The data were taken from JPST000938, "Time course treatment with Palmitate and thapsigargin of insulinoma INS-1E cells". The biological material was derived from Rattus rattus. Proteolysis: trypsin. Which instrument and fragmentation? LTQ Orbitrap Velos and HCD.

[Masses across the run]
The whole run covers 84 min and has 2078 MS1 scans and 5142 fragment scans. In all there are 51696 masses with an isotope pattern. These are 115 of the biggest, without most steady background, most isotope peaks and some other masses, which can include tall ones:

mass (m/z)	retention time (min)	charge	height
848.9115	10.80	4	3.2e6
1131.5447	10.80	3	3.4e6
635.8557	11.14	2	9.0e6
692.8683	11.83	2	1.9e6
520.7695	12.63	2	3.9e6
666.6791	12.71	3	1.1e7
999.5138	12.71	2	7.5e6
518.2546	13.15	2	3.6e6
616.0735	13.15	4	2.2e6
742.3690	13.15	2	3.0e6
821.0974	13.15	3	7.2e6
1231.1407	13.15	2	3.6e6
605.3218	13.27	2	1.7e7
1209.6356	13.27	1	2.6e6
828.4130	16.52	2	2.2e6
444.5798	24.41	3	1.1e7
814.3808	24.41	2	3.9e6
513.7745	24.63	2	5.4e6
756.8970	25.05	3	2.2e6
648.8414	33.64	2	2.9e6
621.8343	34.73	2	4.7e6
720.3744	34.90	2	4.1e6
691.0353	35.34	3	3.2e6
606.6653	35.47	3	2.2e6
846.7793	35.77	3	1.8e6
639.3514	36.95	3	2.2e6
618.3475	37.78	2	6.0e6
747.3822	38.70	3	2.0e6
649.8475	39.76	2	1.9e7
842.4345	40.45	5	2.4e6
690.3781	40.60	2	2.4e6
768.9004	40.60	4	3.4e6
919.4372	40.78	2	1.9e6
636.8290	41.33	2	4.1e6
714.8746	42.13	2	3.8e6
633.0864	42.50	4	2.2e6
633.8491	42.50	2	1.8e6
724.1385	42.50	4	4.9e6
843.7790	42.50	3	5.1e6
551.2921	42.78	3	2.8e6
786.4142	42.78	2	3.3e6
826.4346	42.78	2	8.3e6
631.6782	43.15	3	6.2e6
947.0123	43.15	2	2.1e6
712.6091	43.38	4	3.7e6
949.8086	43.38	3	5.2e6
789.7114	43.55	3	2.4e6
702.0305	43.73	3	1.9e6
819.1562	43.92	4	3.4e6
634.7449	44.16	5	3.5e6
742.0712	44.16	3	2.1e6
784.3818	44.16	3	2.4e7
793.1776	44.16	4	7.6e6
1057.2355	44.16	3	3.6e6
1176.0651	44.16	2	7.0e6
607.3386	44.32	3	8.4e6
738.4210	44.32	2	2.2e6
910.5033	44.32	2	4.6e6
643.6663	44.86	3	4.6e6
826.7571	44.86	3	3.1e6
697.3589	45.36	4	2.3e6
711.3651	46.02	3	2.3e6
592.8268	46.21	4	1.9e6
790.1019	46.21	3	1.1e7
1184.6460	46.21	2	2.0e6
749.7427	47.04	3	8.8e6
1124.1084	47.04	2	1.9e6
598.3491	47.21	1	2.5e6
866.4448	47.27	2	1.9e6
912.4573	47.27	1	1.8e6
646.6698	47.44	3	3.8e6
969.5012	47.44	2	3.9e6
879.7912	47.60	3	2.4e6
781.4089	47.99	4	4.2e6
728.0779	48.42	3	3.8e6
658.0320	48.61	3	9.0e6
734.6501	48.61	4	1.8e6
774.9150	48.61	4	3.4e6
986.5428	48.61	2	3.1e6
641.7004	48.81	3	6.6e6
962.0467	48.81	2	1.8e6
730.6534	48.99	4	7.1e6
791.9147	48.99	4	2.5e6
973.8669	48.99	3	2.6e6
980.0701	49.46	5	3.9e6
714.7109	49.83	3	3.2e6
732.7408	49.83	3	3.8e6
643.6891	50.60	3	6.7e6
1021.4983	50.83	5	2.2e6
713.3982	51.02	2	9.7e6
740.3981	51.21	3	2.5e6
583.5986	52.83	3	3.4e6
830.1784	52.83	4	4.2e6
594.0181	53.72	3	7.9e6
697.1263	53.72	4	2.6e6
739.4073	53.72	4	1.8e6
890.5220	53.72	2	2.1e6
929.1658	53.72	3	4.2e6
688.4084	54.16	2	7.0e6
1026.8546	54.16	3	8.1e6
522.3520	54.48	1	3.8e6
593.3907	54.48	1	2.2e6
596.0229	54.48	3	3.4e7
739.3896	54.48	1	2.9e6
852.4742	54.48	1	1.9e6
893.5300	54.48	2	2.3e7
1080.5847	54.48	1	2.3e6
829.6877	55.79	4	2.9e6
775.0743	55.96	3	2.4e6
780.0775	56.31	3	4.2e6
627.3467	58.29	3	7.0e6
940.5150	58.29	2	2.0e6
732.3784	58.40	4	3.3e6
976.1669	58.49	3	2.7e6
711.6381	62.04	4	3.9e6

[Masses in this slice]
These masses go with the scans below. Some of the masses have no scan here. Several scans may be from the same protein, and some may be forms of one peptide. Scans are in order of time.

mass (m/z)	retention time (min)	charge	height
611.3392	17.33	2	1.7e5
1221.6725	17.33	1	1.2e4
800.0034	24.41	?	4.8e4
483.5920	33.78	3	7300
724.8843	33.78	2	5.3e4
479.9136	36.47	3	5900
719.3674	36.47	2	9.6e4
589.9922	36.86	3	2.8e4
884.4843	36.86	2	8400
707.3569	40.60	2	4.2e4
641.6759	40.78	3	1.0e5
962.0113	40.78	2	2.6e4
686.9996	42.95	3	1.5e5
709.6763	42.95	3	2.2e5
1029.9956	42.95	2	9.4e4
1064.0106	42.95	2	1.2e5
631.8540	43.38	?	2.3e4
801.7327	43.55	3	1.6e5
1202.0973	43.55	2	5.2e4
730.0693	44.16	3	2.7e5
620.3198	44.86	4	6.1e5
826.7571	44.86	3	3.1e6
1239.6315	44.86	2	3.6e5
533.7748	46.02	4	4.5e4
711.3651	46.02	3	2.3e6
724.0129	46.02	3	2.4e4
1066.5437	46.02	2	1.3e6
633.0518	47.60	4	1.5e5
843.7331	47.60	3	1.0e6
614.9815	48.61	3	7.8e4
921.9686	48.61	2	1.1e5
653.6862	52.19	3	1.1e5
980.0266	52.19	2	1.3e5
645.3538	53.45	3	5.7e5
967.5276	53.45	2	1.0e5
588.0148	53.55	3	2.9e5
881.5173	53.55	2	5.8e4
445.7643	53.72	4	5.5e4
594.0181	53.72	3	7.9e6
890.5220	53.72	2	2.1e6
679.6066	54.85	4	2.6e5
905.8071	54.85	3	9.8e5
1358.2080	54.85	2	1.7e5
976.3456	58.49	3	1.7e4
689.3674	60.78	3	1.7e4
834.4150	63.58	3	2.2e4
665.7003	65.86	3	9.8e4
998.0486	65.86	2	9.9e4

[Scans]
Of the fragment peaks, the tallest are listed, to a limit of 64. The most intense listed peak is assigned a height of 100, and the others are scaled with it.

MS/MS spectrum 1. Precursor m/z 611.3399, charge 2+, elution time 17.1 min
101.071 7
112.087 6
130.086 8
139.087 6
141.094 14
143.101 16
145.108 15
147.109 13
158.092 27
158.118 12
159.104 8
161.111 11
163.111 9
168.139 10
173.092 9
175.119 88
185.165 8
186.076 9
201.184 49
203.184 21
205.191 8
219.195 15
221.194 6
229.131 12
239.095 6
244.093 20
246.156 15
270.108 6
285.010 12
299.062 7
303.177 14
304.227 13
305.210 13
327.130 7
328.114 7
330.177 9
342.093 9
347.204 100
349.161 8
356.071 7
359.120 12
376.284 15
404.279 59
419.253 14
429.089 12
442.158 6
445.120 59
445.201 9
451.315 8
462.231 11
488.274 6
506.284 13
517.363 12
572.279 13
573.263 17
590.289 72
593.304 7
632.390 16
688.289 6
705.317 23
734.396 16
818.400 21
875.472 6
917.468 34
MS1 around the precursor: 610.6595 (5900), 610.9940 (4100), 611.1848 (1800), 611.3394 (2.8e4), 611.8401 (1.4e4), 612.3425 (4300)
Peak identities: Q immonium at 101.071, R-NH3 immonium at 112.087, y1-NH3 at 158.092, internal-TA at 173.092, y1 at 175.119, y2-NH3 at 229.131, internal-DQ at 244.093, y2 at 246.156, intact tag at 305.210, y3-NH3 at 330.177, y3 at 347.204, internal-DQD at 359.120, a1 at 376.284, b1 at 404.279, y4-NH3 at 445.201, y4 at 462.231, b2 at 517.363, y5-H2O at 572.279, y5-NH3 at 573.263, y5 at 590.289, b3 at 632.390, y6-NH3 at 688.289, y6 at 705.317, y7 at 818.400, b5 at 875.472
Shortlist:
1. [iTRAQ8plex]-VIDQDTAR 99%
Protein: hyaluronoglucosaminidase (Cemip2, A0A0G2JZA7, Rattus norvegicus)

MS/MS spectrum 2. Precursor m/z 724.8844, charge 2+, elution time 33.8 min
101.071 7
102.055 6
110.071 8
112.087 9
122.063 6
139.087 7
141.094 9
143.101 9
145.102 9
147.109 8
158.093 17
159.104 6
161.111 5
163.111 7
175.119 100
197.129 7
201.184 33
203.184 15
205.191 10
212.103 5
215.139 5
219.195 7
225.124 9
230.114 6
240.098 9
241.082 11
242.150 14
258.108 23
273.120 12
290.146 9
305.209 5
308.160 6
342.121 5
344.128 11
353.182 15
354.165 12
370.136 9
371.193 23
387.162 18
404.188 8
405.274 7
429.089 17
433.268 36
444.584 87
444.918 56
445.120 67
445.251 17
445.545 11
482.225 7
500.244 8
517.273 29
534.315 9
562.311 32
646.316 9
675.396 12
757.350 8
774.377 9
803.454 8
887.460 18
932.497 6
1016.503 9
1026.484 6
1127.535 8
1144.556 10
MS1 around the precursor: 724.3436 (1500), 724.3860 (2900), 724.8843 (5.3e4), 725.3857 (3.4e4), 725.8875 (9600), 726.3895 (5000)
Peak identities: Q immonium at 101.071, E immonium at 102.055, R-NH3 immonium at 112.087, y1-NH3 at 158.093, y1 at 175.119, y2-NH3 at 273.120, y2 at 290.146, intact tag at 305.209, internal-ELQ-H2O at 353.182, internal-ELQ at 371.193, y3-NH3 at 387.162, y3 at 404.188, a1 at 405.274, b1 at 433.268, y4-NH3 at 500.244, y4 at 517.273, a2 at 534.315, b2 at 562.311, y5 at 646.316, b3 at 675.396, y6-NH3 at 757.350, y6 at 774.377, b4 at 803.454, y7 at 887.460, b5 at 932.497, y8 at 1016.503
Shortlist:
1. [iTRAQ8plex]-QELQELNDR 99%
Protein: Peripherin (Prph, P21807, Rattus norvegicus)

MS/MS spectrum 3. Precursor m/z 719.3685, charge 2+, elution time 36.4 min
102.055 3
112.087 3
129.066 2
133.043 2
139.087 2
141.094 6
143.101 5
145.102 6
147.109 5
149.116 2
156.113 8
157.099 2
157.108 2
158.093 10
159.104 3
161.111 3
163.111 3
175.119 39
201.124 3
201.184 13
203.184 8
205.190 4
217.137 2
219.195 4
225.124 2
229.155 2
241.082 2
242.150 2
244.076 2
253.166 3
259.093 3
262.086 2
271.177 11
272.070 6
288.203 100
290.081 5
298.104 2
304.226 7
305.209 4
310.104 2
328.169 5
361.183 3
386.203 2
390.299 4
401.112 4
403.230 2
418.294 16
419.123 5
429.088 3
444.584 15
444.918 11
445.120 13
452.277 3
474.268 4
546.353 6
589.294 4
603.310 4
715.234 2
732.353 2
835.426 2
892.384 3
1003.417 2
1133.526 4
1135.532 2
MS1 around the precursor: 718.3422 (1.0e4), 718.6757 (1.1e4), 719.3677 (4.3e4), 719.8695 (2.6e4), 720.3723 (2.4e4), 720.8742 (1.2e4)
Peak identities: E immonium at 102.055, R-NH3 immonium at 112.087, C(cam) immonium at 133.043, y1-H2O at 157.108, y1-NH3 at 158.093, y1 at 175.119, internal-EE-H2O at 241.082, internal-EE at 259.093, internal-C[Carbamidomethyl]E-CO at 262.086, y2-NH3 at 271.177, internal-C[Carbamidomethyl]E-H2O at 272.070, y2 at 288.203, internal-C[Carbamidomethyl]E at 290.081, intact tag at 305.209, y3-NH3 at 386.203, a1 at 390.299, internal-C[Carbamidomethyl]EE-H2O at 401.112, y3 at 403.230, b1 at 418.294, internal-C[Carbamidomethyl]EE at 419.123, y4 at 474.268, b2 at 546.353, y5 at 603.310, y6 at 732.353, b4 at 835.426, y7 at 892.384, y8-NH3 at 1003.417
Shortlist:
1. [iTRAQ8plex]-LQC[Carbamidomethyl]EEADLR 99%
Protein: DENN domain containing 5B (Dennd5b, A0A8I5ZYN4, Rattus norvegicus)

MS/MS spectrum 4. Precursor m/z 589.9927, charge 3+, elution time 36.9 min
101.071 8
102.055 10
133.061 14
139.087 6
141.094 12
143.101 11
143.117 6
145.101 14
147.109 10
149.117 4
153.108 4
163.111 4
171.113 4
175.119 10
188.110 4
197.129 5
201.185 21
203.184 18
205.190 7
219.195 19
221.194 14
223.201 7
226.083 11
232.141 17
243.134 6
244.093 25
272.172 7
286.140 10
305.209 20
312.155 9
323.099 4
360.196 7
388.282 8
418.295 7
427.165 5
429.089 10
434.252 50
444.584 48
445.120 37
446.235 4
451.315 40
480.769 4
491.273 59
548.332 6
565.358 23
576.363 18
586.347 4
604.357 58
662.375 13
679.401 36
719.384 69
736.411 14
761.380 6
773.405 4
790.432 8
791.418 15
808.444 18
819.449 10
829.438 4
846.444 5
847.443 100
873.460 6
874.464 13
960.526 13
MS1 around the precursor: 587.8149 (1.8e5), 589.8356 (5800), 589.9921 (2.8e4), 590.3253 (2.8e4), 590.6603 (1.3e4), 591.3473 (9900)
Peak identities: Q immonium at 101.071, E immonium at 102.055, internal-GI-CO at 143.117, internal-GI at 171.113, internal-LE at 243.134, internal-DQ at 244.093, internal-GID at 286.140, intact tag at 305.209, b1 at 434.252, y1 at 451.315, b2 at 491.273, y2-NH3 at 548.332, y2 at 565.358, a3 at 576.363, b3-H2O at 586.347, b3 at 604.357, y3-NH3 at 662.375, y3 at 679.401, b4 at 719.384, y4-H2O at 790.432, y4-NH3 at 791.418, y4 at 808.444, a5 at 819.449, b5-H2O at 829.438, b5 at 847.443, b6 at 960.526
Shortlist:
1. [iTRAQ8plex]-EGIDQLENNK[iTRAQ8plex] 99%
Protein: Formin homology 2 domain containing 3 (Fhod3, F1LRX2, Rattus norvegicus)

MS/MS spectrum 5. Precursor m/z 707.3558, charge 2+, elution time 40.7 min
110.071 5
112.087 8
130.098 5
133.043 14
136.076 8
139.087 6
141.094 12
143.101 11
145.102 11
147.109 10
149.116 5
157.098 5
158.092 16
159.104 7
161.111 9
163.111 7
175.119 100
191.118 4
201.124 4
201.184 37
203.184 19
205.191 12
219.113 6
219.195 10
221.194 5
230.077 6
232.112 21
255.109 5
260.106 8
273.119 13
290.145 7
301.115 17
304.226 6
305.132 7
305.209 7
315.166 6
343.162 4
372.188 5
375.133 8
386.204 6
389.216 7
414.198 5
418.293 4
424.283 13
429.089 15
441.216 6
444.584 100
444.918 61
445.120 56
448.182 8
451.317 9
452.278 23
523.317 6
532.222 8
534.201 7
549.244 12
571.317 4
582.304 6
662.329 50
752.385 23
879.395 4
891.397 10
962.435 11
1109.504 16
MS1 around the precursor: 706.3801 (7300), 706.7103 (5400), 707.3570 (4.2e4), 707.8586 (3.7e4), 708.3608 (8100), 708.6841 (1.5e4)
Peak identities: R-NH3 immonium at 112.087, C(cam) immonium at 133.043, y1-NH3 at 158.092, y1 at 175.119, internal-GGD at 230.077, y2-NH3 at 273.119, y2 at 290.145, internal-AGGD at 301.115, intact tag at 305.209, internal-GGDI at 343.162, y3-NH3 at 372.188, internal-C[Carbamidomethyl]VD at 375.133, y3 at 389.216, a1 at 424.283, b1 at 452.278, b2 at 523.317, y4-NH3 at 532.222, y4 at 549.244, y5 at 662.329, b5 at 752.385, y8 at 891.397, y9 at 962.435
Shortlist:
1. [iTRAQ8plex]-FAGGDIC[Carbamidomethyl]VDR 99%
Protein: Gamma-tubulin complex component (Tubgcp5, A6KD27, Rattus norvegicus)

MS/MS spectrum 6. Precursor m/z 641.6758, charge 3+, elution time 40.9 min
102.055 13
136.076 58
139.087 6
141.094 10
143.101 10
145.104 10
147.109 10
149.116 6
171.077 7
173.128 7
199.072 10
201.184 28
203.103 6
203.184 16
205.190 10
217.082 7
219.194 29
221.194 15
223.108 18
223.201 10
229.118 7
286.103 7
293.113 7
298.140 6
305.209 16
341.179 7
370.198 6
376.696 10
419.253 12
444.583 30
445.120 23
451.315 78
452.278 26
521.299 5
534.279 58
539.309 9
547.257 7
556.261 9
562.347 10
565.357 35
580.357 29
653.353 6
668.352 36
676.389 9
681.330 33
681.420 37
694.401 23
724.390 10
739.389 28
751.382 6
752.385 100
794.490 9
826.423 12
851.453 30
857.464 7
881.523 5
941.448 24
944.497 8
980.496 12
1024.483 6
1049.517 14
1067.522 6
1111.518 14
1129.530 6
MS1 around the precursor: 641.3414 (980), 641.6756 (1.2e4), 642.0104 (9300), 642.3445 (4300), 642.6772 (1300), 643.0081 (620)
Peak identities: E immonium at 102.055, intact tag at 305.209, y1 at 451.315, b1 at 452.278, b2-H2O at 521.299, b2 at 539.309, y2-H2O at 562.347, y2 at 580.357, b3 at 668.352, b4 at 739.389, y4 at 794.490, b5 at 826.423, y5 at 881.523, b6 at 941.448, b7-H2O at 1024.483, b8-H2O at 1111.518, b8 at 1129.530
Shortlist:
1. [iTRAQ8plex]-FSEASDTSLTEK[iTRAQ8plex] 99%
Protein: Germinal-center associated nuclear protein (Mcm3ap, A6JKD0, Rattus norvegicus)

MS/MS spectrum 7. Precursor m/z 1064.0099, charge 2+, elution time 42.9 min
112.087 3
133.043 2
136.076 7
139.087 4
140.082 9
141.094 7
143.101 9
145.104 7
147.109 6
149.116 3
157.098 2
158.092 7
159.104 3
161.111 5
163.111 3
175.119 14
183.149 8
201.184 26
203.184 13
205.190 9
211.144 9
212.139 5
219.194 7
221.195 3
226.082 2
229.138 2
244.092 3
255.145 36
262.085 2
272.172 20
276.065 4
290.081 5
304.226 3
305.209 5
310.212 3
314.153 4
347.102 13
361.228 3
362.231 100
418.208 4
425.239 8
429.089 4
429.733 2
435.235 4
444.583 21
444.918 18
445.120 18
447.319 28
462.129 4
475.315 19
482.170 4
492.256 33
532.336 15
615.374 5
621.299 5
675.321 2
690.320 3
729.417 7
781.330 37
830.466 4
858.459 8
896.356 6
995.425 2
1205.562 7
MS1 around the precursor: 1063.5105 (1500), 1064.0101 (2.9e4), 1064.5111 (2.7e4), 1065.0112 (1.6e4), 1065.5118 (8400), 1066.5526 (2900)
Peak identities: R-NH3 immonium at 112.087, C(cam) immonium at 133.043, Y immonium at 136.076, y1-NH3 at 158.092, y1 at 175.119, internal-PL-CO at 183.149, internal-PL at 211.144, internal-NE-H2O at 226.082, internal-NE at 244.092, y2-NH3 at 255.145, internal-M[Oxidation]N at 262.085, y2 at 272.172, internal-DC[Carbamidomethyl] at 276.065, internal-C[Carbamidomethyl]E at 290.081, intact tag at 305.209, internal-PLV at 310.212, internal-C[Carbamidomethyl]EG at 347.102, b1 at 362.231, y3-NH3 at 418.208, internal-PLVD at 425.239, y3 at 435.235, a2 at 447.319, internal-DC[Carbamidomethyl]EG at 462.129, b2 at 475.315, y4 at 492.256, b3 at 532.336, b4-CH4SO at 615.374, y5 at 621.299, b5-CH4SO at 729.417, y6 at 781.330, b6-CH4SO at 858.459, y7 at 896.356, y8 at 995.425, y10 at 1205.562
Shortlist:
1. [iTRAQ8plex]-GIGM[Oxidation]NEPLVDC[Carbamidomethyl]EGYPR 99%
Protein: 26S proteasome non-ATPase regulatory subunit 9 (Psmd9, Q9WTV5, Rattus norvegicus)

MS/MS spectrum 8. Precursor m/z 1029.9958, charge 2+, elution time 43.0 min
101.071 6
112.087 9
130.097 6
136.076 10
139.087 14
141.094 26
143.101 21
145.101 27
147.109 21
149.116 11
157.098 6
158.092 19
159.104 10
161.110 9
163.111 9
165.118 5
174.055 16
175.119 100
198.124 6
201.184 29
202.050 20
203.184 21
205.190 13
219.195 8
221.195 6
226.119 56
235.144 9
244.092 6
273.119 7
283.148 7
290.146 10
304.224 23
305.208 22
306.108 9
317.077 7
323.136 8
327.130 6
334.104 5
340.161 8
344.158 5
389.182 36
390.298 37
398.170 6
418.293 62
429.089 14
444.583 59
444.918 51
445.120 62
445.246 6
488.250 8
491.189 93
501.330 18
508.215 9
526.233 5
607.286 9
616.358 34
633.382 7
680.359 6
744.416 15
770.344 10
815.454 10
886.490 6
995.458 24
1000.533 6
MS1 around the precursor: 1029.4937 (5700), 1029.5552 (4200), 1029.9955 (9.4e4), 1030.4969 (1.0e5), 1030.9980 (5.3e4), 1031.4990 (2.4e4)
Peak identities: Q immonium at 101.071, R-NH3 immonium at 112.087, Y immonium at 136.076, y1-NH3 at 158.092, y1 at 175.119, y2-NH3 at 273.119, y2 at 290.146, intact tag at 305.208, internal-NPQ at 340.161, internal-PQY at 389.182, a1 at 390.298, b1 at 418.293, internal-PQYV at 488.250, y3-NH3 at 491.189, b2-CH4SO at 501.330, y3 at 508.215, y4 at 607.286, b3-CH4SO at 616.358, b3 at 680.359, b4-CH4SO at 744.416, y5 at 770.344, b5-CH4SO at 815.454, b6-CH4SO at 886.490, y7 at 995.458, b7-CH4SO at 1000.533
Shortlist:
1. [iTRAQ8plex]-IM[Oxidation]DQAANPQYVW[Dioxidation]DR 90%
Protein: Cytoplasmic linker associated protein 1 (Clasp1, F1LNQ9, Rattus norvegicus)

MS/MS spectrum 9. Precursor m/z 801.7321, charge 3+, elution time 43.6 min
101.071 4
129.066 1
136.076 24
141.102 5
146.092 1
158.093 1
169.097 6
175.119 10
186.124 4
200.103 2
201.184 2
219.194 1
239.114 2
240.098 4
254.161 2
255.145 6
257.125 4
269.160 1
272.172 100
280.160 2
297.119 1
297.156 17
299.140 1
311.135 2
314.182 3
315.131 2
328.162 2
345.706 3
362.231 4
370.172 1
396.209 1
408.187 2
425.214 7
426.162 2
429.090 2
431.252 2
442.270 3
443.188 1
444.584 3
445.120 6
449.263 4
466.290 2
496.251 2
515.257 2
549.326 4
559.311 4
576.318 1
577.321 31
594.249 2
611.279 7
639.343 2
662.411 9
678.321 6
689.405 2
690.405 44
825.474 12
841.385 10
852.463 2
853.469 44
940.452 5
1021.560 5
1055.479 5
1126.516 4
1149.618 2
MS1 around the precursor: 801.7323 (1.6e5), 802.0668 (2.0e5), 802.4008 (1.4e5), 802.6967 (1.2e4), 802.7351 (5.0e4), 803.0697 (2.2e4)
Peak identities: Q immonium at 101.071, Y immonium at 136.076, internal-PA-CO at 141.102, y1-NH3 at 158.093, internal-PA at 169.097, y1 at 175.119, internal-AQ at 200.103, y2-H2O at 254.161, y2-NH3 at 255.145, internal-QQ at 257.125, y2 at 272.172, internal-PAQ at 297.156, internal-QAD at 315.131, internal-AQQ at 328.162, b1 at 362.231, y3-NH3 at 370.172, internal-PAQQ at 425.214, b2-H2O at 431.252, internal-QQAD at 443.188, b2 at 449.263, internal-PAQQA at 496.251, y4 at 515.257, a3 at 549.326, b3-H2O at 559.311, b3 at 577.321, internal-PAQQAD at 611.279, a4 at 662.411, y5 at 678.321, b4 at 690.405, a5 at 825.474, y6 at 841.385, b5 at 853.469, y7 at 940.452, b7 at 1021.560, y8 at 1055.479, y9 at 1126.516, b8 at 1149.618
Shortlist:
1. [iTRAQ8plex]-GSQLYPAQQADVYYQDPR 99%
Protein: RING-type E3 ubiquitin transferase (Rc3h1, A0A8I5ZR20, Rattus norvegicus)

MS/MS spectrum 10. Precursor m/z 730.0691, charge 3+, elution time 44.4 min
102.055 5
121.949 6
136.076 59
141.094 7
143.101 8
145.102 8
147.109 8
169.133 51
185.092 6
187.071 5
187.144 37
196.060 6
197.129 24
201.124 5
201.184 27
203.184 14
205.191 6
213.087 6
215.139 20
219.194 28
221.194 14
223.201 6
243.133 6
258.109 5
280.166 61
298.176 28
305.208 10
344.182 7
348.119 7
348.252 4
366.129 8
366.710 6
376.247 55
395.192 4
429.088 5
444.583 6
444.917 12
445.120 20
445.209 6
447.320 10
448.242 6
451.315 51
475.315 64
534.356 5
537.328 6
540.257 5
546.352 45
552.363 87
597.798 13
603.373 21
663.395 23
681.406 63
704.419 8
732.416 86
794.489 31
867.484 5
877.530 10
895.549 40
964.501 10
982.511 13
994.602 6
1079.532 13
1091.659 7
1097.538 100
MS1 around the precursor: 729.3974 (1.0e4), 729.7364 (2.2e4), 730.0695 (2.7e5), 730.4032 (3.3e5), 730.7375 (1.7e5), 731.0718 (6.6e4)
Peak identities: E immonium at 102.055, Y immonium at 136.076, internal-PV-CO at 169.133, internal-DP-CO at 185.092, internal-GE at 187.071, internal-TL-CO at 187.144, internal-PV at 197.129, internal-VT at 201.124, internal-DP at 213.087, internal-TL at 215.139, internal-LE at 243.133, internal-AGE at 258.109, internal-PVT-H2O at 280.166, internal-PVT at 298.176, intact tag at 305.208, internal-TLE at 344.182, internal-YSD-H2O at 348.119, a1 at 348.252, internal-YSD at 366.129, b1 at 376.247, a2 at 447.320, y1 at 451.315, b2 at 475.315, y2-H2O at 534.356, y7-H2O++ at 537.328, b3 at 546.352, y2 at 552.363, b4 at 603.373, y3-H2O at 663.395, y3 at 681.406, a5 at 704.419, b5 at 732.416, y4 at 794.489, y5-H2O at 877.530, b7-H2O at 964.501, b7 at 982.511, y6 at 994.602, b8-H2O at 1079.532, y7 at 1091.659, b8 at 1097.538
Shortlist:
1. [iTRAQ8plex]-AVAGEYSDPVTLETK[iTRAQ8plex] 99%
Protein: Fibronectin type III and SPRY domain containing 1-like (Fsd1l, A0A0G2JZ60, Rattus norvegicus)

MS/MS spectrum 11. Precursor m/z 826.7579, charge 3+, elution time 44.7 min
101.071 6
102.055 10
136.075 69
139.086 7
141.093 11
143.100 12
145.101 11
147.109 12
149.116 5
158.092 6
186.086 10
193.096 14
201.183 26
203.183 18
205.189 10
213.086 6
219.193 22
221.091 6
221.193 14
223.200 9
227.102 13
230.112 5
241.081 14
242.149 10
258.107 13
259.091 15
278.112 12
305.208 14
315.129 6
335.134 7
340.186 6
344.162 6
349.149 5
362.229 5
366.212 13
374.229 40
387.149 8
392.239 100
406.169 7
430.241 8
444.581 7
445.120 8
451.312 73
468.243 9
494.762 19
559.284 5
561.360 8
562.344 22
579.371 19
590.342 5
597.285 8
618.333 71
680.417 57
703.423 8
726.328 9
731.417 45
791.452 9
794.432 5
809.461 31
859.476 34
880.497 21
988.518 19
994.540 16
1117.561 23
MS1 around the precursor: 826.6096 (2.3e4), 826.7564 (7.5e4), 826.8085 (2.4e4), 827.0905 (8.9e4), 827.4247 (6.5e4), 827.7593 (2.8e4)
Peak identities: Q immonium at 101.071, E immonium at 102.055, Y immonium at 136.075, internal-NA-CO at 158.092, internal-NA at 186.086, internal-GY-CO at 193.096, internal-GY at 221.091, internal-PE at 227.102, internal-TQ at 230.112, internal-EE-H2O at 241.081, internal-LQ at 242.149, internal-QE at 258.107, internal-EE at 259.091, internal-YN at 278.112, intact tag at 305.208, internal-NAE at 315.129, internal-GYN at 335.134, internal-PEL at 340.186, internal-YNA at 349.149, internal-QEE at 387.149, b1 at 392.239, internal-GYNA at 406.169, y1 at 451.312, internal-PELQ at 468.243, y2-H2O at 561.360, y2-NH3 at 562.344, y2 at 579.371, a3 at 590.342, internal-PELQE at 597.285, b3 at 618.333, y3 at 680.417, a4 at 703.423, internal-PELQEE at 726.328, b4 at 731.417, y4-H2O at 791.452, y4 at 809.461, b5 at 859.476, y5 at 880.497, b6 at 988.518, y6 at 994.540, b7 at 1117.561
Shortlist:
1. [iTRAQ8plex]-SPELQEEFGYNAETQK[iTRAQ8plex] 99%
Protein: Arfaptin-2 (Arfip2, Q6AY65, Rattus norvegicus)

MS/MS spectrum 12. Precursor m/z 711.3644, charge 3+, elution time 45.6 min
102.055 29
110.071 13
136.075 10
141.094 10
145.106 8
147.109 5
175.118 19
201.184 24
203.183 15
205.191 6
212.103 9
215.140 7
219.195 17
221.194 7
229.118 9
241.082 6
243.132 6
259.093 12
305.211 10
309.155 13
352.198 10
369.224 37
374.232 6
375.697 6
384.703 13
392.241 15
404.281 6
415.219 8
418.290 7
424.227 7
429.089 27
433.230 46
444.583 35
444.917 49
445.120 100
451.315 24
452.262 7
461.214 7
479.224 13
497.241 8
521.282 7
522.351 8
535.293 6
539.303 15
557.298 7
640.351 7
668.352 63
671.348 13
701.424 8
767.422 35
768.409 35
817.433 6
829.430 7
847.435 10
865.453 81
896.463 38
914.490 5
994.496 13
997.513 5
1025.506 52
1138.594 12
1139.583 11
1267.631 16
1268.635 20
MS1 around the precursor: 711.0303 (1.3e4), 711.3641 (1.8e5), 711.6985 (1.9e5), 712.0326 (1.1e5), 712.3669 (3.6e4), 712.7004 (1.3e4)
Peak identities: E immonium at 102.055, y1 at 175.118, internal-PN at 212.103, internal-EI-CO at 215.140, internal-EV at 229.118, internal-EE-H2O at 241.082, internal-EI at 243.132, internal-EE at 259.093, intact tag at 305.211, internal-PPN at 309.155, y3-NH3 at 352.198, y3 at 369.224, y7-H2O++ at 375.697, y7++ at 384.703, b1 at 392.241, y8-H2O++ at 424.227, y8++ at 433.230, y4-H2O at 452.262, internal-PPNST at 497.241, b2 at 539.303, y5 at 557.298, a3 at 640.351, b3 at 668.352, y6 at 671.348, b4 at 767.422, y7 at 768.409, y8-H2O at 847.435, y8 at 865.453, b5 at 896.463, y9 at 994.496, a6 at 997.513, b6 at 1025.506, b7 at 1138.594, b7 isotope at 1139.583, b8 at 1267.631, b8 isotope at 1268.635
Shortlist:
1. [iTRAQ8plex]-SFEVEEIEPPNSTPPR 99%
Protein: Septin-9 (Septin9, A6HL12, Rattus norvegicus)

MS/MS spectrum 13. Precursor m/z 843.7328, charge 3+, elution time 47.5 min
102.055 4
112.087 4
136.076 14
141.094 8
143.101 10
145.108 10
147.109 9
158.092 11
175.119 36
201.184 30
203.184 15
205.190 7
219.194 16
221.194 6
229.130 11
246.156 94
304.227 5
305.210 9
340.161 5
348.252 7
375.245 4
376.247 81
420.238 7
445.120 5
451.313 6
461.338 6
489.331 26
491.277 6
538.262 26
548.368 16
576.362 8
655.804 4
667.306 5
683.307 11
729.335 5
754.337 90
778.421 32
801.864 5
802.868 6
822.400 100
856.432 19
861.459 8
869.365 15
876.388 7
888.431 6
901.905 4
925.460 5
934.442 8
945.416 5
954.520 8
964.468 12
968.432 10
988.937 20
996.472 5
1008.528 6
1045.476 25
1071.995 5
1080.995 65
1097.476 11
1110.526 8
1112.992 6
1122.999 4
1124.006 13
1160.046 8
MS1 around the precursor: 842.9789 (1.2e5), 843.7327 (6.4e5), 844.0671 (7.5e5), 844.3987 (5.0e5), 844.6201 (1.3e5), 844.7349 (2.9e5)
Peak identities: E immonium at 102.055, R-NH3 immonium at 112.087, Y immonium at 136.076, y1-NH3 at 158.092, y1 at 175.119, y2-NH3 at 229.130, y2 at 246.156, intact tag at 305.210, a1 at 348.252, b1 at 376.247, a2 at 461.338, b2 at 489.331, y4 at 538.262, a3 at 548.368, b3 at 576.362, y11++ at 655.804, y5 at 667.306, y12++ at 729.335, y6 at 754.337, b5 at 778.421, y13++ at 802.868, b12-NH3++ at 822.400, b6-CH4SO at 861.459, y7 at 869.365, y14++ at 876.388, b13++ at 888.431, b6 at 925.460, y8 at 968.432, b15++ at 996.472, b7-CH4SO at 1008.528, y9 at 1097.476
Shortlist:
1. [iTRAQ8plex]-AISSDM[Oxidation]FFGREVDSEYEAR 99%
Protein: ADP-ribosylation factor GTPase-activating protein 2 (Arfgap2, Q3MID3, Rattus norvegicus)

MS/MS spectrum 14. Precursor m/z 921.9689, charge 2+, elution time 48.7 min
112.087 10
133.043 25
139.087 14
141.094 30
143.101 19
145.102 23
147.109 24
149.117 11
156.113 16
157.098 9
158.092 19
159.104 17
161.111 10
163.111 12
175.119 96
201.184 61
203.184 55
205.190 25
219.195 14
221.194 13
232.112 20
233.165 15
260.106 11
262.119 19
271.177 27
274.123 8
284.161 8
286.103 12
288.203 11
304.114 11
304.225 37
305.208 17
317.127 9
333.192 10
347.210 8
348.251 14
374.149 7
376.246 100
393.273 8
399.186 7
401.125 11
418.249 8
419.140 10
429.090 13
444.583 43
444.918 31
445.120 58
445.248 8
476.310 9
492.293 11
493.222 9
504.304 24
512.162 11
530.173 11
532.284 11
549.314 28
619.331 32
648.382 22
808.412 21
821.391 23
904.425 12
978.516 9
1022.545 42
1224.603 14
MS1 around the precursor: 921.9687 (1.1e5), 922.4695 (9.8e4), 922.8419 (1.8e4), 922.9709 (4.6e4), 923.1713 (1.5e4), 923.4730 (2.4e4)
Peak identities: R-NH3 immonium at 112.087, C(cam) immonium at 133.043, y1-NH3 at 158.092, y1 at 175.119, internal-GGF at 262.119, y2-NH3 at 271.177, internal-SDT-H2O at 286.103, y2 at 288.203, internal-SDT at 304.114, intact tag at 305.208, internal-C[Carbamidomethyl]VG at 317.127, a1 at 348.251, internal-C[Carbamidomethyl]VGG at 374.149, b1 at 376.246, y3-NH3 at 418.249, internal-DSDT at 419.140, a2 at 476.310, y4 at 492.293, b2 at 504.304, y5-NH3 at 532.284, y5 at 549.314, b3 at 619.331, y6 at 648.382, y7 at 808.412, b5 at 821.391, b6-H2O at 904.425, y9 at 1022.545, y11 at 1224.603
Shortlist:
1. [iTRAQ8plex]-AQDSDTLC[Carbamidomethyl]VGGFIR 99%
Protein: Ankyrin repeat domain containing 50 (Ankrd50, F1LWB9, Rattus norvegicus)

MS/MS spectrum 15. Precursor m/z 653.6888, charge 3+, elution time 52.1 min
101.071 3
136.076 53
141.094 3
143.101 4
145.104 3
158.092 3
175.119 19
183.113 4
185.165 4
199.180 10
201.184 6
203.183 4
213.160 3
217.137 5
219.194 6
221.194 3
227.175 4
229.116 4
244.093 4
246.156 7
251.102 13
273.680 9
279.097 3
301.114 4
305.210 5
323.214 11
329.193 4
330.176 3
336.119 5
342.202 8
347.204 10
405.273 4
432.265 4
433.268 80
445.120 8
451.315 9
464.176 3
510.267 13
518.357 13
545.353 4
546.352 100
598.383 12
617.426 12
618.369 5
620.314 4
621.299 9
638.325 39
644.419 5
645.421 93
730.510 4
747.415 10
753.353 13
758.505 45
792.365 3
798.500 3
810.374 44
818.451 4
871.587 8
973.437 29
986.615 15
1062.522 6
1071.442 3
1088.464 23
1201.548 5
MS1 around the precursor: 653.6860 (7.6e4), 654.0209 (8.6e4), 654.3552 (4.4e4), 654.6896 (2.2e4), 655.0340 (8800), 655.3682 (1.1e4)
Peak identities: Q immonium at 101.071, Y immonium at 136.076, y1-NH3 at 158.092, y1 at 175.119, internal-LV-CO at 185.165, internal-LI-CO at 199.180, internal-LV at 213.160, internal-LI at 227.175, internal-ID at 229.116, internal-DQ at 244.093, y2 at 246.156, internal-DY-CO at 251.102, internal-DY at 279.097, internal-GDQ at 301.114, intact tag at 305.210, y3-H2O at 329.193, y3-NH3 at 330.176, internal-DYG at 336.119, internal-LID at 342.202, y3 at 347.204, a1 at 405.273, b1 at 433.268, internal-YGDQ at 464.176, y4 at 510.267, a2 at 518.357, b2 at 546.352, a3 at 617.426, y5-H2O at 620.314, y5-NH3 at 621.299, y5 at 638.325, b3 at 645.421, a4 at 730.510, y6 at 753.353, b4 at 758.505, y7-H2O at 792.365, y7 at 810.374, b5 at 871.587, y8 at 973.437, b6 at 986.615, y9-NH3 at 1071.442, y9 at 1088.464, y10 at 1201.548
Shortlist:
1. [iTRAQ8plex]-QLVLIDYGDQYTAR 99%
Protein: Nucleoside diphosphate kinase homolog 7 (Nme7, Q9QXL7, Rattus norvegicus)

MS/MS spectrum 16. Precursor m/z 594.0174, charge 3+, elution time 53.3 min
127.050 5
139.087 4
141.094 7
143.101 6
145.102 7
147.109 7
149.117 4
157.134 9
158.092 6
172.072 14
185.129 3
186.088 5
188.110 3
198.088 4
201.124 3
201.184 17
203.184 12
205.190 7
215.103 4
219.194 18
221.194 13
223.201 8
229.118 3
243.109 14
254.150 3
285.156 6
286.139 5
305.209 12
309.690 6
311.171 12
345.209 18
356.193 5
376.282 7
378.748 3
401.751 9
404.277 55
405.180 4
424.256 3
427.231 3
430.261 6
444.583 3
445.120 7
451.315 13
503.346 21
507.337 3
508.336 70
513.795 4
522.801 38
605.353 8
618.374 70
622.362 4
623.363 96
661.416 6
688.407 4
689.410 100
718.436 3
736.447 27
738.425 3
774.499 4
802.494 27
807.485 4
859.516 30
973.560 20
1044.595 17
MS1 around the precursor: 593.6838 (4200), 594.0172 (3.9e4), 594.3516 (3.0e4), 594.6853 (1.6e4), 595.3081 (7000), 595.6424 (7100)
Peak identities: internal-AL-CO at 157.134, internal-NA-CO at 158.092, internal-GN at 172.072, internal-AL at 185.129, internal-NA at 186.088, internal-ID-CO at 201.124, internal-VD at 215.103, internal-ID at 229.118, internal-GNA at 243.109, internal-LGN at 285.156, internal-VDA at 286.139, intact tag at 305.209, internal-ALGN at 356.193, a1 at 376.282, b1 at 404.277, y1 at 451.315, b2 at 503.346, y2 at 508.336, y3-H2O at 605.353, b3 at 618.374, y3 at 623.363, a4 at 661.416, b4 at 689.410, y4-H2O at 718.436, y4 at 736.447, a5 at 774.499, b5 at 802.494, y5 at 807.485, b6 at 859.516, b7 at 973.560, b8 at 1044.595
Shortlist:
1. [iTRAQ8plex]-VVDALGNAIDGK[iTRAQ8plex] 99%
Protein: ATP synthase F(1) complex subunit alpha, mitochondrial (Atp5f1a, P15999, Rattus norvegicus)

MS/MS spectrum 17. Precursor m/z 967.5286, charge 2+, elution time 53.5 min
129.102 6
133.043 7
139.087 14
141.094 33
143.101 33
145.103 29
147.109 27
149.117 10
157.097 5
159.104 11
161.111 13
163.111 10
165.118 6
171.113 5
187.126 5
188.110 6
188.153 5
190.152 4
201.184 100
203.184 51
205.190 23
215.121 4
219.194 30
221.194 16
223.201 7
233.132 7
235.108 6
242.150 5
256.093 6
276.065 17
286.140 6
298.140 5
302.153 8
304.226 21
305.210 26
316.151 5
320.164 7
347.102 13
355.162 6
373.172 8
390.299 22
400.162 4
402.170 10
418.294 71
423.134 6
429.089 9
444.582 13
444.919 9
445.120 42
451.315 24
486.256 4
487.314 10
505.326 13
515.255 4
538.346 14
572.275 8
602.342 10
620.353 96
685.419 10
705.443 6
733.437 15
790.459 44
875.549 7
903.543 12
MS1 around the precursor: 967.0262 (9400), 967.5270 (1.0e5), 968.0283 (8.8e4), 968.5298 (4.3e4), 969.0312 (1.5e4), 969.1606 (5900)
Peak identities: C(cam) immonium at 133.043, internal-GLA at 242.150, internal-DLG at 286.140, internal-SDL-H2O at 298.140, intact tag at 305.210, internal-SDL at 316.151, internal-AC[Carbamidomethyl]D at 347.102, internal-SDLG at 373.172, a1 at 390.299, b1 at 418.294, internal-C[Carbamidomethyl]DF at 423.134, y1 at 451.315, b2-H2O at 487.314, b2 at 505.326, y2 at 538.346, b3-H2O at 602.342, b3 at 620.353, y3 at 685.419, a4 at 705.443, b4 at 733.437, b5 at 790.459, a6 at 875.549, b6 at 903.543
Shortlist:
1. [iTRAQ8plex]-ISDLGLAC[Carbamidomethyl]DFSK[iTRAQ8plex] 99%
Protein: Beta-adrenergic receptor kinase 1 (Grk2, P26817, Rattus norvegicus) (or a close relative)

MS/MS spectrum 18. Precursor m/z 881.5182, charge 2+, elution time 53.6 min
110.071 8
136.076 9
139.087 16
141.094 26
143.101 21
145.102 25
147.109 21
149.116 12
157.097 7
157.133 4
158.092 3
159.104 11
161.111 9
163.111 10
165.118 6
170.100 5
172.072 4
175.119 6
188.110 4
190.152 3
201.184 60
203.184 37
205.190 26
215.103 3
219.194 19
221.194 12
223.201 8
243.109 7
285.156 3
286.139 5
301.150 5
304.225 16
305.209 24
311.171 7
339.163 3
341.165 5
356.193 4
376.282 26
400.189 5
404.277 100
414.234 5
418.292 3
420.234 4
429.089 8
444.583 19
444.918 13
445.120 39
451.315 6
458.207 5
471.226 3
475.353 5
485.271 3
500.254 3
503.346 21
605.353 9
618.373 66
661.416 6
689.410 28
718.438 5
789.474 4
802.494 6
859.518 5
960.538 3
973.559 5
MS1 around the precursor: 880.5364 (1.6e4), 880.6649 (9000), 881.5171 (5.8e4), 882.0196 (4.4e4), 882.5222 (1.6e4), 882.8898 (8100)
Relative to scan 16, the neutral mass is about 18.01 Da lighter. Recurring here: scan 16's b1, b2, b3, b4, b5, b6, b7 and y1. Shifted by that mass: that scan's y3 to 605.353, y4 to 718.438, y5 to 789.474.
Peak identities: internal-GNA at 243.109, internal-LGN at 285.156, internal-VDA at 286.139, intact tag at 305.209, internal-AID[Dehydrated]G at 339.163, internal-ALGN at 356.193, a1 at 376.282, b1 at 404.277, y1 at 451.315, a2 at 475.353, b2 at 503.346, y3 at 605.353, b3 at 618.373, a4 at 661.416, b4 at 689.410, y4 at 718.438, y5 at 789.474, b5 at 802.494, b6 at 859.518, y7 at 960.538, b7 at 973.559
Shortlist:
1. [iTRAQ8plex]-VVDALGNAID[Dehydrated]GK[iTRAQ8plex] 85%
2. none of these 15%
Protein: ATP synthase F(1) complex subunit alpha, mitochondrial (Atp5f1a, P15999, Rattus norvegicus)

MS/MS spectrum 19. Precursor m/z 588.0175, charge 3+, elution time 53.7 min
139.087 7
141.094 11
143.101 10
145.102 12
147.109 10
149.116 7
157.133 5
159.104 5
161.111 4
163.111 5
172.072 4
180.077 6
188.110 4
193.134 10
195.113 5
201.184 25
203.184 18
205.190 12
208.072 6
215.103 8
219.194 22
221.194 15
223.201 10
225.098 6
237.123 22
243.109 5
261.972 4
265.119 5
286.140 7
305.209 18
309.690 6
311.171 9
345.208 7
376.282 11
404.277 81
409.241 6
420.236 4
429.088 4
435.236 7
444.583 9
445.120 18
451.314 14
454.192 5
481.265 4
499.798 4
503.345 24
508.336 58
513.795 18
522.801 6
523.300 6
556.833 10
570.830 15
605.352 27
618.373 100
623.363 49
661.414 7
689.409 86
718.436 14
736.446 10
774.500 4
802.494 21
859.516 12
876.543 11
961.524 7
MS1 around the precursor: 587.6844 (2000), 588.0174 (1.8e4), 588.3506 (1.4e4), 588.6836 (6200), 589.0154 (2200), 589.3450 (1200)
Same neutral mass and time as scan 18, whose b2, b3, b4, b5, b6, y3 and y4 recur. So it is probably the same peptide, though this scan can't settle it alone.
Peak identities: no ion series assigned
Shortlist: no confident match

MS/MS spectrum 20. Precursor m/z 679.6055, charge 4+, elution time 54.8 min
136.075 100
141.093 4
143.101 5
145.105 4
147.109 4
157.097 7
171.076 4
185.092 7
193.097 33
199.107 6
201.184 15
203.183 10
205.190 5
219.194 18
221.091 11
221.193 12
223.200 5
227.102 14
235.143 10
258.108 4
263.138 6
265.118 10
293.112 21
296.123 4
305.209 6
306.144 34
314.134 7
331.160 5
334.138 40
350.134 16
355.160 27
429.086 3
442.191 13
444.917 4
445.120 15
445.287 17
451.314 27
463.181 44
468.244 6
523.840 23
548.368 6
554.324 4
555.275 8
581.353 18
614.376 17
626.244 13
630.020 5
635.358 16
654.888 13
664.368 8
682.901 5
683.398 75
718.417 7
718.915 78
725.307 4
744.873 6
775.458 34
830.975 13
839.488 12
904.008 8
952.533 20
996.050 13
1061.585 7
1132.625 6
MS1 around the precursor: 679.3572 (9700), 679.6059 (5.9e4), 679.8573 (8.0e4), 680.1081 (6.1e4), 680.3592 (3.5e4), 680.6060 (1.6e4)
Peak identities: Y immonium at 136.075, internal-SP-CO at 157.097, b2 at 171.076, internal-SP at 185.092, internal-GY-CO at 193.097, internal-PE-CO at 199.107, internal-GY at 221.091, internal-PE at 227.102, internal-YV-CO at 235.143, internal-EQ at 258.108, internal-YV at 263.138, internal-YE-CO at 265.118, internal-YE at 293.112, internal-SPE-H2O at 296.123, intact tag at 305.209, a3 at 306.144, internal-SPE at 314.134, b3 at 334.138, internal-GYE at 350.134, internal-PEQ at 355.160, internal-SPEQ at 442.191, y1 at 451.314, b4 at 463.181, internal-PEQL at 468.244, y3++ at 523.840, y4++ at 581.353, y2 at 614.376, b5 at 626.244, y11+++ at 635.358, y5++ at 654.888, y12+++ at 664.368, y6++ at 683.398, y7++ at 718.915, b6 at 725.307, y8++ at 775.458, y9-NH3++ at 830.975, y9++ at 839.488, y10++ at 904.008, y11++ at 952.533, y12++ at 996.050
Shortlist:
1. [Acetyl]-AGYEYVSPEQLAGFDK[iTRAQ8plex]YK[iTRAQ8plex] 99%
Protein: Selenoprotein I (Selenoi, B4F7D7, Rattus norvegicus)

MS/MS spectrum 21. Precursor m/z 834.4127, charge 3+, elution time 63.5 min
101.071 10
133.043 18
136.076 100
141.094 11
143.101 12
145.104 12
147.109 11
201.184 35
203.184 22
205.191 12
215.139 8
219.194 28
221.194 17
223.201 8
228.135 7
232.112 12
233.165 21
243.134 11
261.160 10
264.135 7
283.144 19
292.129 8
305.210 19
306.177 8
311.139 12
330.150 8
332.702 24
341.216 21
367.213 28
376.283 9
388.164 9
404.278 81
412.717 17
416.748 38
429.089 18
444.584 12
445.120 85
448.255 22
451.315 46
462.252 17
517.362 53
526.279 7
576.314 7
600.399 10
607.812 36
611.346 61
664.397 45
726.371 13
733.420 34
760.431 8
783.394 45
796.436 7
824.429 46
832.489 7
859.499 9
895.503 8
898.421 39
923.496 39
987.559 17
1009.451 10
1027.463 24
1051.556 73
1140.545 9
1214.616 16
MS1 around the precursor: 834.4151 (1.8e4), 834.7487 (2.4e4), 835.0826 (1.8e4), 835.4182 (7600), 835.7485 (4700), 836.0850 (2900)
Peak identities: Q immonium at 101.071, C(cam) immonium at 133.043, Y immonium at 136.076, internal-LE-CO at 215.139, internal-VQ at 228.135, internal-FL-CO at 233.165, internal-LE at 243.134, internal-FL at 261.160, internal-QY-CO at 264.135, internal-YF-CO at 283.144, internal-QY at 292.129, intact tag at 305.210, y2++ at 306.177, internal-YF at 311.139, a1 at 376.283, internal-C[Carbamidomethyl]VQ at 388.164, b1 at 404.278, y1 at 451.315, b2 at 517.362, b3-CH4SO at 600.399, y2 at 611.346, b3 at 664.397, y3 at 726.371, b4-CH4SO at 760.431, y4 at 783.394, a4 at 796.436, b4 at 824.429, b5-CH4SO at 859.499, a5 at 895.503, y5 at 898.421, b5 at 923.496, b6-CH4SO at 987.559, y6-H2O at 1009.451, y6 at 1027.463, b6 at 1051.556, y7 at 1140.545, b7 at 1214.616
Shortlist:
1. [iTRAQ8plex]-VLM[Oxidation]C[Carbamidomethyl]VQYFLEDGDC[Carbamidomethyl]K[iTRAQ8plex] 99%
Protein: Protein kinase C delta type (Prkcd, P09215, Rattus norvegicus)

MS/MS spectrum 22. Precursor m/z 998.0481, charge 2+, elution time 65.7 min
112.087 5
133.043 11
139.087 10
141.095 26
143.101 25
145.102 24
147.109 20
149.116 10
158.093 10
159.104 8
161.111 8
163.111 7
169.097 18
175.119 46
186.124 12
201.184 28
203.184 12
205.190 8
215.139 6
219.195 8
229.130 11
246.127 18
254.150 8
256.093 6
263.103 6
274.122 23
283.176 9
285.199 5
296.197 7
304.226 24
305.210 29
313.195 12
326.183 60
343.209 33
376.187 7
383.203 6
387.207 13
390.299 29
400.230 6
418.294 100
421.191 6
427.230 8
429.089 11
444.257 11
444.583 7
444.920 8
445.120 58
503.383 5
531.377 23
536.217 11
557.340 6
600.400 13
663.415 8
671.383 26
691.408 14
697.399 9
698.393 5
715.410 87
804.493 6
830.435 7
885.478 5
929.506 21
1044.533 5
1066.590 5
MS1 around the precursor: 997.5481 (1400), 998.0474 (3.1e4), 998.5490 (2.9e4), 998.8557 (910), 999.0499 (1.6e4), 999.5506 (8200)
Peak identities: R-NH3 immonium at 112.087, C(cam) immonium at 133.043, y1-NH3 at 158.093, internal-PA at 169.097, y1 at 175.119, internal-TL at 215.139, y2-NH3 at 229.130, internal-LC[Carbamidomethyl]-CO at 246.127, internal-FD at 263.103, internal-LC[Carbamidomethyl] at 274.122, intact tag at 305.210, y3-NH3 at 326.183, y3 at 343.209, internal-LFD at 376.187, internal-LC[Carbamidomethyl]L at 387.207, a1 at 390.299, b1 at 418.294, internal-C[Carbamidomethyl]LF at 421.191, y4-NH3 at 427.230, y4 at 444.257, a2 at 503.383, b2 at 531.377, internal-C[Carbamidomethyl]LFD at 536.217, y5 at 557.340, a3 at 663.415, b3 at 691.408, y7-H2O at 697.399, y7-H2O isotope at 698.393, y7 at 715.410, b4 at 804.493, y8 at 830.435, y9 at 929.506, y10 at 1044.533, b6 at 1066.590
Shortlist:
1. [iTRAQ8plex]-ILC[Carbamidomethyl]LFDVDGTLTPAR 99%
Protein: Phosphomannomutase (Pmm1, A6HT35, Rattus norvegicus)

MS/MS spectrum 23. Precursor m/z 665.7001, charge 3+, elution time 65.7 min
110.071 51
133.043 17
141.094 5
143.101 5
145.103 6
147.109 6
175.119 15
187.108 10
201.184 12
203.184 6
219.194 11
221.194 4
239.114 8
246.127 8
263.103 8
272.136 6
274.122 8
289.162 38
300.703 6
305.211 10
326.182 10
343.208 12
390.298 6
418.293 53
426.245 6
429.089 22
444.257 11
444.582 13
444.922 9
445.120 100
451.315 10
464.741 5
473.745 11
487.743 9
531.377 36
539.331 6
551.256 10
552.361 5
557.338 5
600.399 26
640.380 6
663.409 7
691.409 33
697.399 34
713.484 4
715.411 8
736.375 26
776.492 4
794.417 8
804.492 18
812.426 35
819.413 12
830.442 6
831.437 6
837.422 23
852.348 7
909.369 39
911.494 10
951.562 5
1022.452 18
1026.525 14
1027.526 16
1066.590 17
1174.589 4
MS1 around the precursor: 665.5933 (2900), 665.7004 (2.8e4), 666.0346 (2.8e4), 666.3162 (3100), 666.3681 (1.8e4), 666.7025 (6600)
The same neutral mass as scan 22, in a different charge state and at about the same time. The peaks in common include that scan's b4, b6, y1, y3, y4, y5, y7 and y8.
Peak identities: C(cam) immonium at 133.043, y1 at 175.119, intact tag at 305.211, y3-NH3 at 326.182, y3 at 343.208, a1 at 390.298, b1 at 418.293, y4-H2O at 426.245, y4 at 444.257, b2 at 531.377, y5-H2O at 539.331, y5 at 557.338, y6-H2O at 640.380, a3 at 663.409, b3 at 691.409, y7-H2O at 697.399, y7 at 715.411, a4 at 776.492, b4 at 804.492, y8-H2O at 812.426, y8 at 830.442, y8 isotope at 831.437, y9-H2O at 911.494, b5 at 951.562, y10-H2O at 1026.525, y10-H2O isotope at 1027.526, b6 at 1066.590, y11-NH3 at 1174.589
Shortlist:
1. [iTRAQ8plex]-ILC[Carbamidomethyl]LFDVDGTLTPAR 99%
Protein: Phosphomannomutase (Pmm1, A6HT35, Rattus norvegicus)

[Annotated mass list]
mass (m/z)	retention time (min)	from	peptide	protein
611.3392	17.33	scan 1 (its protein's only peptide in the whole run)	[iTRAQ8plex]-VIDQDTAR	Cemip2 (rests on one peptide)
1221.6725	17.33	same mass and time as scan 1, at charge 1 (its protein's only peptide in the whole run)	[iTRAQ8plex]-VIDQDTAR	Cemip2 (rests on one peptide)
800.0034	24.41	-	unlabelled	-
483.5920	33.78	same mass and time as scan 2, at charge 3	[iTRAQ8plex]-QELQELNDR	Prph
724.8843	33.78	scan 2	[iTRAQ8plex]-QELQELNDR	Prph
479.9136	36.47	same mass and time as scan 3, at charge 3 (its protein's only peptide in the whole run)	[iTRAQ8plex]-LQC[Carbamidomethyl]EEADLR	Dennd5b (rests on one peptide)
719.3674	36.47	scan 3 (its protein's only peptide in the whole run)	[iTRAQ8plex]-LQC[Carbamidomethyl]EEADLR	Dennd5b (rests on one peptide)
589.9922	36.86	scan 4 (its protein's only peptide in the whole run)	[iTRAQ8plex]-EGIDQLENNK[iTRAQ8plex]	Fhod3 (rests on one peptide)
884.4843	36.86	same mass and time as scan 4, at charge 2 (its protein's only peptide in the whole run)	[iTRAQ8plex]-EGIDQLENNK[iTRAQ8plex]	Fhod3 (rests on one peptide)
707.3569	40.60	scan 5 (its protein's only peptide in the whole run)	[iTRAQ8plex]-FAGGDIC[Carbamidomethyl]VDR	Tubgcp5 (rests on one peptide)
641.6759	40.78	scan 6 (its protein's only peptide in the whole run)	[iTRAQ8plex]-FSEASDTSLTEK[iTRAQ8plex]	Mcm3ap (rests on one peptide)
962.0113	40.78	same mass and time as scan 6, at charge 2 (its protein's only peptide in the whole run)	[iTRAQ8plex]-FSEASDTSLTEK[iTRAQ8plex]	Mcm3ap (rests on one peptide)
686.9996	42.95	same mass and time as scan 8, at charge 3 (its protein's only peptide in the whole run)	[iTRAQ8plex]-IM[Oxidation]DQAANPQYVW[Dioxidation]DR	Clasp1 (rests on one peptide)
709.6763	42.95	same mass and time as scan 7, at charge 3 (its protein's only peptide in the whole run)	[iTRAQ8plex]-GIGM[Oxidation]NEPLVDC[Carbamidomethyl]EGYPR	Psmd9 (rests on one peptide)
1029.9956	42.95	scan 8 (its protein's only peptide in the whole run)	[iTRAQ8plex]-IM[Oxidation]DQAANPQYVW[Dioxidation]DR	Clasp1 (rests on one peptide)
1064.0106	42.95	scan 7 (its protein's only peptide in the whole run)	[iTRAQ8plex]-GIGM[Oxidation]NEPLVDC[Carbamidomethyl]EGYPR	Psmd9 (rests on one peptide)
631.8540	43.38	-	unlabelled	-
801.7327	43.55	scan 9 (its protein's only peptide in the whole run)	[iTRAQ8plex]-GSQLYPAQQADVYYQDPR	Rc3h1 (rests on one peptide)
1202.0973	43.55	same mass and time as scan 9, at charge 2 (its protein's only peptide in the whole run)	[iTRAQ8plex]-GSQLYPAQQADVYYQDPR	Rc3h1 (rests on one peptide)
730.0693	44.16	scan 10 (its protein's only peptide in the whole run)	[iTRAQ8plex]-AVAGEYSDPVTLETK[iTRAQ8plex]	Fsd1l (rests on one peptide)
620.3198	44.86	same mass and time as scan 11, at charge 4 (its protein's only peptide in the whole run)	[iTRAQ8plex]-SPELQEEFGYNAETQK[iTRAQ8plex]	Arfip2 (rests on one peptide)
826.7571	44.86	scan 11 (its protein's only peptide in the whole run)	[iTRAQ8plex]-SPELQEEFGYNAETQK[iTRAQ8plex]	Arfip2 (rests on one peptide)
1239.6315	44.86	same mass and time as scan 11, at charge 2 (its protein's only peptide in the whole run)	[iTRAQ8plex]-SPELQEEFGYNAETQK[iTRAQ8plex]	Arfip2 (rests on one peptide)
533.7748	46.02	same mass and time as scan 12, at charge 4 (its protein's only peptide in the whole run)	[iTRAQ8plex]-SFEVEEIEPPNSTPPR	Septin9 (rests on one peptide)
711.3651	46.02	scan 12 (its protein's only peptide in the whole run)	[iTRAQ8plex]-SFEVEEIEPPNSTPPR	Septin9 (rests on one peptide)
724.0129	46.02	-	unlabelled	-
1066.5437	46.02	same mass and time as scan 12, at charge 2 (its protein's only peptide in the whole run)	[iTRAQ8plex]-SFEVEEIEPPNSTPPR	Septin9 (rests on one peptide)
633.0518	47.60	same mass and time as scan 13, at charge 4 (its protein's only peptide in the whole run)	[iTRAQ8plex]-AISSDM[Oxidation]FFGREVDSEYEAR	Arfgap2 (rests on one peptide)
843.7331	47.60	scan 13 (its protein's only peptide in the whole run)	[iTRAQ8plex]-AISSDM[Oxidation]FFGREVDSEYEAR	Arfgap2 (rests on one peptide)
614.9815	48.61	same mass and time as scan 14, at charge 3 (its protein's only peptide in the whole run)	[iTRAQ8plex]-AQDSDTLC[Carbamidomethyl]VGGFIR	Ankrd50 (rests on one peptide)
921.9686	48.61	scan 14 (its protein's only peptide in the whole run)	[iTRAQ8plex]-AQDSDTLC[Carbamidomethyl]VGGFIR	Ankrd50 (rests on one peptide)
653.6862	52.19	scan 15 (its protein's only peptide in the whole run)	[iTRAQ8plex]-QLVLIDYGDQYTAR	Nme7 (rests on one peptide)
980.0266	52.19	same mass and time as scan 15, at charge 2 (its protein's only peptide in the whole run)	[iTRAQ8plex]-QLVLIDYGDQYTAR	Nme7 (rests on one peptide)
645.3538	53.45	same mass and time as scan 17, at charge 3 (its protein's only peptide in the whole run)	[iTRAQ8plex]-ISDLGLAC[Carbamidomethyl]DFSK[iTRAQ8plex]	Grk2 (or a close relative) (rests on one peptide)
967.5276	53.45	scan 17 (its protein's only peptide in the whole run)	[iTRAQ8plex]-ISDLGLAC[Carbamidomethyl]DFSK[iTRAQ8plex]	Grk2 (or a close relative) (rests on one peptide)
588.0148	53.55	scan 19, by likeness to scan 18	[iTRAQ8plex]-VVDALGNAID[Dehydrated]GK[iTRAQ8plex]	Atp5f1a
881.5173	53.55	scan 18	[iTRAQ8plex]-VVDALGNAID[Dehydrated]GK[iTRAQ8plex]	Atp5f1a
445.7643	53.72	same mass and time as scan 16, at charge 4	[iTRAQ8plex]-VVDALGNAIDGK[iTRAQ8plex]	Atp5f1a
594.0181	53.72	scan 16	[iTRAQ8plex]-VVDALGNAIDGK[iTRAQ8plex]	Atp5f1a
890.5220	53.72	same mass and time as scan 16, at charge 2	[iTRAQ8plex]-VVDALGNAIDGK[iTRAQ8plex]	Atp5f1a
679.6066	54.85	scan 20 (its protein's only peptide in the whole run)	[Acetyl]-AGYEYVSPEQLAGFDK[iTRAQ8plex]YK[iTRAQ8plex]	Selenoi (rests on one peptide)
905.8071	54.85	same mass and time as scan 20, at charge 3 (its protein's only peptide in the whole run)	[Acetyl]-AGYEYVSPEQLAGFDK[iTRAQ8plex]YK[iTRAQ8plex]	Selenoi (rests on one peptide)
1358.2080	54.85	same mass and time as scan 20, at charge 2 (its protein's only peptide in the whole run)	[Acetyl]-AGYEYVSPEQLAGFDK[iTRAQ8plex]YK[iTRAQ8plex]	Selenoi (rests on one peptide)
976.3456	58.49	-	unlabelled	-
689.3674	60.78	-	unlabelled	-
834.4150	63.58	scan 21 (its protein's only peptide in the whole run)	[iTRAQ8plex]-VLM[Oxidation]C[Carbamidomethyl]VQYFLEDGDC[Carbamidomethyl]K[iTRAQ8plex]	Prkcd (rests on one peptide)
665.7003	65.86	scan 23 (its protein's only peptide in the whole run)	[iTRAQ8plex]-ILC[Carbamidomethyl]LFDVDGTLTPAR	Pmm1 (rests on one peptide)
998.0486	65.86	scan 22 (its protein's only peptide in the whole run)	[iTRAQ8plex]-ILC[Carbamidomethyl]LFDVDGTLTPAR	Pmm1 (rests on one peptide)